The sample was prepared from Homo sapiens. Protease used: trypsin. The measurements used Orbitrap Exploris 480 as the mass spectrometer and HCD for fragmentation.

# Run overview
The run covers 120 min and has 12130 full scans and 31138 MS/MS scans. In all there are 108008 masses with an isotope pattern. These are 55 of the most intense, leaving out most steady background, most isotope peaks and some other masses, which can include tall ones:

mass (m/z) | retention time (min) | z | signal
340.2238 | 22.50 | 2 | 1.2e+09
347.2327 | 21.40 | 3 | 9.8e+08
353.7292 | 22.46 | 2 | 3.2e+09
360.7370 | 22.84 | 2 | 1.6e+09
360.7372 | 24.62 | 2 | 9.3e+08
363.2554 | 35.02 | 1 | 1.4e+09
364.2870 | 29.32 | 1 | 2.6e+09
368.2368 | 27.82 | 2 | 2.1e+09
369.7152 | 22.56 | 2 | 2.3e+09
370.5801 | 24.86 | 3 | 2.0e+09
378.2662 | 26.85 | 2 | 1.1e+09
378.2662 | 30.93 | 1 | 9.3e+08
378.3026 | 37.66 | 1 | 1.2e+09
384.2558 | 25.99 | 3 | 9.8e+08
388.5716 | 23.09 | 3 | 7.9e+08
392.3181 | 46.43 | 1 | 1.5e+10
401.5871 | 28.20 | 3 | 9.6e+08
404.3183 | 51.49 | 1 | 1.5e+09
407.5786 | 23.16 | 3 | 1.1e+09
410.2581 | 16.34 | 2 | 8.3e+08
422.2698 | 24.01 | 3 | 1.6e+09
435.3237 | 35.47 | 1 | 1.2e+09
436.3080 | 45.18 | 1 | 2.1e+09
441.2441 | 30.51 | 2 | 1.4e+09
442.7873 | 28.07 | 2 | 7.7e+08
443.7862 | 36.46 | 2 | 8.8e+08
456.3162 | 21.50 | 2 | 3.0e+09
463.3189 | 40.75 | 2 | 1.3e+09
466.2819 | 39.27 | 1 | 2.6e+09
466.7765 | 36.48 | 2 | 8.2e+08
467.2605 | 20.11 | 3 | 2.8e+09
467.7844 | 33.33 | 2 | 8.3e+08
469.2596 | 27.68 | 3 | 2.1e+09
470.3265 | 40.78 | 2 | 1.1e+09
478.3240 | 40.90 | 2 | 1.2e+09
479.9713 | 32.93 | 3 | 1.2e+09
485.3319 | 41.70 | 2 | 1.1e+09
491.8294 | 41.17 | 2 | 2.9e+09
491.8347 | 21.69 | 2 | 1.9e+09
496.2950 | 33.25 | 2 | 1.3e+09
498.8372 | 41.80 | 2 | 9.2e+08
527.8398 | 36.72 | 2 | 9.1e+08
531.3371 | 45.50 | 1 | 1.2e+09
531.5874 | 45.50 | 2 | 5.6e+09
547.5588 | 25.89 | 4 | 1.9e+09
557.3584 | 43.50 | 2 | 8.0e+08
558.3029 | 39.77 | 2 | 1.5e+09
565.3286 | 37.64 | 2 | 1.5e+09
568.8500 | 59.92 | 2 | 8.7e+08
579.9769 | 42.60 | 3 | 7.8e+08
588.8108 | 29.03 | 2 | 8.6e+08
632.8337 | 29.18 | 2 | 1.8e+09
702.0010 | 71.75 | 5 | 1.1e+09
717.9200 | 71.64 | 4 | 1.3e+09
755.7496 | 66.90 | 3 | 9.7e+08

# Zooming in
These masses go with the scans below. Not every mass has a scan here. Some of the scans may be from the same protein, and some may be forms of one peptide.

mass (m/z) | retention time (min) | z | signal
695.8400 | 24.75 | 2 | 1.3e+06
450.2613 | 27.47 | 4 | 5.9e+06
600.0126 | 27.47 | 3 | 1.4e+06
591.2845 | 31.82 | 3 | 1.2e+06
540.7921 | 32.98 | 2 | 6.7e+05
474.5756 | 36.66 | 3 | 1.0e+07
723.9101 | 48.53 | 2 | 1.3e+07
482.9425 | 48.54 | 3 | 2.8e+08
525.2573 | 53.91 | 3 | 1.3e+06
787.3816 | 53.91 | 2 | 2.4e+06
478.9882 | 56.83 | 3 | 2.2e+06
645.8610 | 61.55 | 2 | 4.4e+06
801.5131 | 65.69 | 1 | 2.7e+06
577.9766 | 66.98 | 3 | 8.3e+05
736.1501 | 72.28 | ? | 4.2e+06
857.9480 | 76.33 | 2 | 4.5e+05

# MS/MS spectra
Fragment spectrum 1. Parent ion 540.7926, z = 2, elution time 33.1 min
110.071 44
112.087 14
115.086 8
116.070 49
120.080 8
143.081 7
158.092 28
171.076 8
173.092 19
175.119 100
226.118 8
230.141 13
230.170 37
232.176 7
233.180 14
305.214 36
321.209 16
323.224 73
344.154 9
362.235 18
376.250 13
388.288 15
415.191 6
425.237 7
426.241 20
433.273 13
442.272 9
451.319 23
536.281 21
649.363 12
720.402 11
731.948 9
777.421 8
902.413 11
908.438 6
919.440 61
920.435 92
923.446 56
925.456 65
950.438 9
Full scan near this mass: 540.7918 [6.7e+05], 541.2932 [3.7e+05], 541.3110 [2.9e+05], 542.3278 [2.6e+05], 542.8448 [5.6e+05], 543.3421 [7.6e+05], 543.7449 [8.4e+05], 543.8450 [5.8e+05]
Potential peptides:
- (tmtpro)-AC(cam)IAGER [99%]
Protein: Neutrophil defensin 3 (DEFA3, P59666) (or a close relative)
What each peak is:
ion	m/z
imm. R-NH3	112.09
y1-NH3	158.09
y1	175.12
tag ion	305.21
y3-NH3	344.15
b1	376.25
y4-NH3	415.19
b2	536.28
b3	649.36
b4	720.40
b5	777.42

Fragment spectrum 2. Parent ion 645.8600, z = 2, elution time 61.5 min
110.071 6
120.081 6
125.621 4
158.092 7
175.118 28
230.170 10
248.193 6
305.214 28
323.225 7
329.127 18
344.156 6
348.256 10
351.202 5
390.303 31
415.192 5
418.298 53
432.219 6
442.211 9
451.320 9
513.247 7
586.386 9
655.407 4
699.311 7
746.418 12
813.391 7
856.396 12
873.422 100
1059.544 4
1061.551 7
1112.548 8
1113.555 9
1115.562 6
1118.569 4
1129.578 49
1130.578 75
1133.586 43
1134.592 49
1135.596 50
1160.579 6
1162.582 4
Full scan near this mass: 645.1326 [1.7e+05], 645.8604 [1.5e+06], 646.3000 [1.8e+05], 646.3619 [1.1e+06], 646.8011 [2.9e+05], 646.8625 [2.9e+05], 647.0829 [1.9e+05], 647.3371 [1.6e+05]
Against scan 1, this peptide measures about 210.13 Da heavier. The peaks in common include scan 1's y1. Shifted by that mass: scan 1's b1 to 586.39 (b3 here), b2 to 746.42 (b4 here).
Potential peptides:
- (tmtpro)-IPAC(cam)IAGER [99%]
Protein: Neutrophil defensin 3 (DEFA3, P59666) (or a close relative)
What each peak is:
ion	m/z
y1-NH3	158.09
y1	175.12
tag ion	305.21
int PAC(cam)	329.13
y3-NH3	344.16
a1	390.30
y4-NH3	415.19
b1	418.30
y4	432.22
int PAC(cam)I	442.21
int PAC(cam)IA	513.25
b3	586.39
b4	746.42
y8-NH3	856.40
y8	873.42

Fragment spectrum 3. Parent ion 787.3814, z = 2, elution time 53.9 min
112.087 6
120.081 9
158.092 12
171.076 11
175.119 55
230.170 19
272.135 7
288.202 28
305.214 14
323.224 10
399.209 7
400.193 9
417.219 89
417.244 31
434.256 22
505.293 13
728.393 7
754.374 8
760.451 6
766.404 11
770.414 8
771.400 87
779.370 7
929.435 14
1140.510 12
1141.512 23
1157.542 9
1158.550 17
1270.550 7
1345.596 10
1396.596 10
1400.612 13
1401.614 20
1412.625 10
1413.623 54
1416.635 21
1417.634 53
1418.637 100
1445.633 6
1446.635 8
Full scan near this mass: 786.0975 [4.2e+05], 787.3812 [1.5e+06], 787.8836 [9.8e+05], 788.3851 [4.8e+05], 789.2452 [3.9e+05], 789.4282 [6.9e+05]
Potential peptides:
- (tmtpro)-EAFNM(diox)IDQNR [90%]
Protein: Myosin regulatory light polypeptide 9 (MYL9, P24844) (or a close relative)
What each peak is:
ion	m/z
imm. R-NH3	112.09
imm. F	120.08
y1-NH3	158.09
y1	175.12
y2-NH3	272.14
tag ion	305.21
y3-H2O	399.21
y3-NH3	400.19
y3	417.22
b1	434.26
b2	505.29
b4	766.40
b5	929.44
y9	1140.51
b7	1157.54

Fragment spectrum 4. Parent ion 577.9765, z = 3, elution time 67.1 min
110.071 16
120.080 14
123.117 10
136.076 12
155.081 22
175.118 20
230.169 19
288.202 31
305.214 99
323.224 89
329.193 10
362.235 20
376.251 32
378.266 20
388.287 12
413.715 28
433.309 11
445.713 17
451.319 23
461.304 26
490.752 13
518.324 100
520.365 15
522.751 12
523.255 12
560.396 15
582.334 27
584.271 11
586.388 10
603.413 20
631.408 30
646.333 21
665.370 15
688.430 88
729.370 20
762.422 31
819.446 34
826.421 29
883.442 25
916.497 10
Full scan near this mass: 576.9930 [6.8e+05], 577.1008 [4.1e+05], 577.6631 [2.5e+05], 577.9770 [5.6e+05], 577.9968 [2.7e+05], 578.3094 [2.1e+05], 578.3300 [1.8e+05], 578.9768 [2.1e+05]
Potential peptides:
- (tmtpro)-GVGLGPGPM(ox)GLM(ox)GPR [99%]
Protein: Collagen alpha-2(I) chain (COL1A2, P08123)
What each peak is:
ion	m/z
y1	175.12
tag ion	305.21
y3	329.19
b1	362.24
y8-CH4SO²⁺	413.72
a2	433.31
y8²⁺	445.71
b2	461.30
y10-CH4SO²⁺	490.75
b3	518.32
y10²⁺	522.75
y10²⁺ iso1	523.26
y6-CH4SO	582.33
a4	603.41
b4	631.41
y6	646.33
b5	688.43
y7-CH4SO	729.37
y8-CH4SO	826.42
y9-CH4SO	883.44

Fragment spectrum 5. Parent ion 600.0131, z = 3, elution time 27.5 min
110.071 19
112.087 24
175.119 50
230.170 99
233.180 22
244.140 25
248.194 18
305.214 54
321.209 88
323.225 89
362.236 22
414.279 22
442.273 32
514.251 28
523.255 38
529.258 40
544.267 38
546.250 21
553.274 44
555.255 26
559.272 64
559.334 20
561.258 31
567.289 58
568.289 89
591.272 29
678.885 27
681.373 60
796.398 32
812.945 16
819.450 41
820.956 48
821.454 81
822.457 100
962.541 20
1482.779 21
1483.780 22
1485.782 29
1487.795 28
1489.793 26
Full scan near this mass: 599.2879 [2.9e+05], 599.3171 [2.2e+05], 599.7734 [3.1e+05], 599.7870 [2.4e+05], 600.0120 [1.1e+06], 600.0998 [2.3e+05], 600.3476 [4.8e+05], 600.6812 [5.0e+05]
Potential peptides:
- (tmtpro)-HGAK(tmtpro)DK(tmtpro)DD [90%]
Protein: Myosin regulatory light polypeptide 9 (MYL9, P24844) (or a close relative)
What each peak is:
ion	m/z
imm. H	110.07
tag ion	305.21
a1	414.28
b1	442.27
b5²⁺	559.33
y7²⁺	678.89
y3	681.37
y4	796.40

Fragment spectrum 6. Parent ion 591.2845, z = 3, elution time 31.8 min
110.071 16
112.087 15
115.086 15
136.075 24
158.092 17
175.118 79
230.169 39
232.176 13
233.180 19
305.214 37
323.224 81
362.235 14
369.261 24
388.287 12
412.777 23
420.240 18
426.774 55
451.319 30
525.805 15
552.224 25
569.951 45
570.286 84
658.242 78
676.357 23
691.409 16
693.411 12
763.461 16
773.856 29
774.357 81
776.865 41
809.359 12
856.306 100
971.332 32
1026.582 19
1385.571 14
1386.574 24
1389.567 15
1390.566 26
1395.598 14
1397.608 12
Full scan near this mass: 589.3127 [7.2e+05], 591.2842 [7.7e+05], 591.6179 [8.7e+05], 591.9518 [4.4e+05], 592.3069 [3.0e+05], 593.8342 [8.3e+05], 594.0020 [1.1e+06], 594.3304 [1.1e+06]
Potential peptides:
- (tmtpro)-K(tmtpro)N(deam)M(ox)DC(cam)YC(cam)R [99%]
Protein: Neutrophil defensin 3 (DEFA3, P59666)
What each peak is:
ion	m/z
imm. R-NH3	112.09
imm. Y	136.08
y1-NH3	158.09
y1	175.12
tag ion	305.21
b1²⁺	369.26
b2²⁺	426.77
prec-CH4SO³⁺	569.95
prec-CH4SO³⁺ iso1	570.29
y4	658.24
y6-CH4SO	856.31
y7-CH4SO	971.33

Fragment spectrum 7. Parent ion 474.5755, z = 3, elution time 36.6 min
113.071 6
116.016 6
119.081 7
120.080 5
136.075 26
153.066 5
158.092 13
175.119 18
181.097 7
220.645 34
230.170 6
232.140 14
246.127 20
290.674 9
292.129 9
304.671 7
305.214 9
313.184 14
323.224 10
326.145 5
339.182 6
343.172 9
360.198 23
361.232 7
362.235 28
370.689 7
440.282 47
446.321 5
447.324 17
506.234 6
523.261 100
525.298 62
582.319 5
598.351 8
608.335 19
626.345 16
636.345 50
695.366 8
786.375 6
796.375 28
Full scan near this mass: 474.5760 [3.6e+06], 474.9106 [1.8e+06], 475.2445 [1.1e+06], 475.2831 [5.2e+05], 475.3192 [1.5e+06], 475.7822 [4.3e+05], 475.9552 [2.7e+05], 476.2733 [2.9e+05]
Potential peptides:
- (tmtpro)-YGTC(cam)IYQGR [95%]
Protein: Neutrophil defensin 3 (DEFA3, P59666) (or a close relative)
What each peak is:
ion	m/z
imm. Y	136.08
y1-NH3	158.09
y1	175.12
y2	232.14
int YQ	292.13
tag ion	305.21
y3-NH3	343.17
y3	360.20
a1	440.28
y4-NH3	506.23
y4	523.26
b2	525.30
a3	598.35
b3-H2O	608.34
b3	626.35
y5	636.35
b4	786.38
y6	796.38

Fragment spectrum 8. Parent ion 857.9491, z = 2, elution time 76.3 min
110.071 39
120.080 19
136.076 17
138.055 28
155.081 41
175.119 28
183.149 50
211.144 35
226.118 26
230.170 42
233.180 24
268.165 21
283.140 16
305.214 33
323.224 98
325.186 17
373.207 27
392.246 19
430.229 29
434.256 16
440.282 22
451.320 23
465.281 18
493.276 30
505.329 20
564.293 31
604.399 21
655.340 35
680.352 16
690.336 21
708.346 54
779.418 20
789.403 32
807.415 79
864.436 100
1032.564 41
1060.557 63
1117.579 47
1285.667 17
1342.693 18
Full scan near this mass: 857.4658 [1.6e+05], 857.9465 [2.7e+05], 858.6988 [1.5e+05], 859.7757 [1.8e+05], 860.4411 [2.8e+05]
Potential peptides:
- (tmtpro)-GSDGSVGPVGPAGPIGS [99%]
Protein: Collagen alpha-2(I) chain (COL1A2, P08123)
What each peak is:
ion	m/z
int GP	155.08
int PI-CO	183.15
int PI	211.14
int GPA	226.12
int GPI	268.17
int GPAG	283.14
tag ion	305.21
int VGPA	325.19
y4	373.21
y5	430.23
int PAGPIG	493.28
b3	564.29
y8	655.34
a5	680.35
b5-H2O	690.34
b5	708.35
a6	779.42
b6-H2O	789.40
b6	807.42
b7	864.44
a9	1032.56
b9	1060.56
b10	1117.58
b12	1285.67
b13	1342.69

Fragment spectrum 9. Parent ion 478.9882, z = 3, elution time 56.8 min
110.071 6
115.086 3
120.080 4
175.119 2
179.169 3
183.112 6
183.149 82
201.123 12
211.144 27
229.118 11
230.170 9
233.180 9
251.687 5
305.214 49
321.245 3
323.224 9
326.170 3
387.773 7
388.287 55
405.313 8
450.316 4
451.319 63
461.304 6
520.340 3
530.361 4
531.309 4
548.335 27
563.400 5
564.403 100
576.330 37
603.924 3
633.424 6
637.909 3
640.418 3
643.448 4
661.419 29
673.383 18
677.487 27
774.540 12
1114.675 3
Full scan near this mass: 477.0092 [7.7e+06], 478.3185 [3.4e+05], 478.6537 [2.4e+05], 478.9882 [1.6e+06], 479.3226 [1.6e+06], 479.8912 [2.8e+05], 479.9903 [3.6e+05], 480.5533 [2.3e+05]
Potential peptides:
- (tmtpro)-ATALPLLK(tmtpro) [50%]
- IDK(tmtpro)PILK(tmtpro) [20%]
- LDK(tmtpro)PLLK(tmtpro) [20%]
What each peak is for the first candidate:
ion	m/z
int LP-CO	183.15
int LP	211.14
tag ion	305.21
y4²⁺	387.77
y1	451.32
a3	520.34
y7²⁺	530.36
b3	548.34
y2	564.40
a4	633.42
b4	661.42
y3	677.49
y4	774.54

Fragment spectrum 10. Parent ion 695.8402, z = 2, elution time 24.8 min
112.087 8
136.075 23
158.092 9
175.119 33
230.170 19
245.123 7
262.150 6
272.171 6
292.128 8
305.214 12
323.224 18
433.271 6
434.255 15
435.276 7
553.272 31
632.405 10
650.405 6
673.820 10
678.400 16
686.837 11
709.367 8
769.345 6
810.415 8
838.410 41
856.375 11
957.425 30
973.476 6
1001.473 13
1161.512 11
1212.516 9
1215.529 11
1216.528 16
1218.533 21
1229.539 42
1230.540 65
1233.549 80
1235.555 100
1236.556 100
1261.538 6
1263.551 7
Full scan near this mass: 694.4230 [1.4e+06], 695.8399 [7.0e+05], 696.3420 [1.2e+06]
Potential peptides:
- (tmtpro)-ETSSEYQSR [99%]
Protein: Histamine N-methyltransferase (HNMT, P50135)
What each peak is:
ion	m/z
imm. R-NH3	112.09
imm. Y	136.08
y1-NH3	158.09
y1	175.12
y2-NH3	245.12
y2	262.15
tag ion	305.21
b1	434.26
y4	553.27
prec-H2O²⁺	686.84
b4	709.37
y6	769.35
a5	810.42
b5	838.41
y7	856.38
y8	957.43
a6	973.48
b6	1001.47

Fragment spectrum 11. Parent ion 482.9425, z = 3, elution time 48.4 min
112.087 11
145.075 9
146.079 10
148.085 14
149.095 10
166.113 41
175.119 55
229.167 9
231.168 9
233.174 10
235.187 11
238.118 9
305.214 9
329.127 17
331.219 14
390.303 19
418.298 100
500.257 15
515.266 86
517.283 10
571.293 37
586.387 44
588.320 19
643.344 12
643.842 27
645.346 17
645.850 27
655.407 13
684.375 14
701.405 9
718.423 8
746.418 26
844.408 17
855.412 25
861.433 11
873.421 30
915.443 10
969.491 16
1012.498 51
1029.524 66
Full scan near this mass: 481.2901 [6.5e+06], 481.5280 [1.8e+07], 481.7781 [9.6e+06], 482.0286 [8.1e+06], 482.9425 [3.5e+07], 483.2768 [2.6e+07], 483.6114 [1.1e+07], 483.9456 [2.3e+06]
Against scan 2, this peptide measures about 156.10 Da heavier. The peaks in common include that scan's b1, b3, b4 and y1. Shifted by that mass: scan 2's y4 to 588.32 (y5 here), y8 to 1029.52 (y9 here).
Potential peptides:
- (tmtpro)-IPAC(cam)IAGERR [99%]
Protein: Neutrophil defensin 3 (DEFA3, P59666) (or a close relative)
What each peak is:
ion	m/z
imm. R-NH3	112.09
y2²⁺	166.11
y1	175.12
tag ion	305.21
int PAC(cam)	329.13
y2	331.22
a1	390.30
b1	418.30
y4-NH3	500.26
y9²⁺	515.27
y4	517.28
y5-NH3	571.29
b3	586.39
y5	588.32
y6-NH3	684.38
y6	701.41
a4	718.42
b4	746.42
y7-NH3	844.41
y7	861.43
y8-NH3	915.44
y9-NH3	1012.50
y9	1029.52

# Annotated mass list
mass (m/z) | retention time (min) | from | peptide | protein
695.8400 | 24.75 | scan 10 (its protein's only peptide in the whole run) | (tmtpro)-ETSSEYQSR | HNMT (rests on one peptide)
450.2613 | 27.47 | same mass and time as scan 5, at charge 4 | (tmtpro)-HGAK(tmtpro)DK(tmtpro)DD | MYL9 (or a close relative)
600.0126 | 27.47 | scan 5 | (tmtpro)-HGAK(tmtpro)DK(tmtpro)DD | MYL9 (or a close relative)
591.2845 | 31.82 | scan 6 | (tmtpro)-K(tmtpro)N(deam)M(ox)DC(cam)YC(cam)R | DEFA3
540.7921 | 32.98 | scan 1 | (tmtpro)-AC(cam)IAGER | DEFA3 (or a close relative)
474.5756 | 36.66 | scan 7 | (tmtpro)-YGTC(cam)IYQGR | DEFA3 (or a close relative)
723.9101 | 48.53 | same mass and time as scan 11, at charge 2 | (tmtpro)-IPAC(cam)IAGERR | DEFA3 (or a close relative)
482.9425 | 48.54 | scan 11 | (tmtpro)-IPAC(cam)IAGERR | DEFA3 (or a close relative)
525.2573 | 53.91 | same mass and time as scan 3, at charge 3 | (tmtpro)-EAFNM(diox)IDQNR | MYL9 (or a close relative)
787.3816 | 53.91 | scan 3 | (tmtpro)-EAFNM(diox)IDQNR | MYL9 (or a close relative)
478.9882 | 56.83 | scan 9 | (tmtpro)-ATALPLLK(tmtpro) (uncertain) | -
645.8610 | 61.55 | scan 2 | (tmtpro)-IPAC(cam)IAGER | DEFA3 (or a close relative)
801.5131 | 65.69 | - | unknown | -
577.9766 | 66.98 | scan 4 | (tmtpro)-GVGLGPGPM(ox)GLM(ox)GPR | COL1A2
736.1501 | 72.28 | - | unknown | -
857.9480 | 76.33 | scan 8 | (tmtpro)-GSDGSVGPVGPAGPIGS | COL1A2

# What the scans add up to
- Scans 1, 2, 6, 7 and 11: 5 peptides of Neutrophil defensin 3 (DEFA3, P59666). These scans cover residues 62-88 of its 94 residues. 4 of the peptides could also come from a close relative.
- Scans 3 and 5: 2 peptides of Myosin regulatory light polypeptide 9 (MYL9, P24844). These scans cover residues 36-45 and 165-172 of its 172 residues. Each could also come from a close relative.
- Scans 4 and 8: 2 peptides of Collagen alpha-2(I) chain (COL1A2, P08123). These scans cover residues 85-99 and 235-251 of its 1366 residues.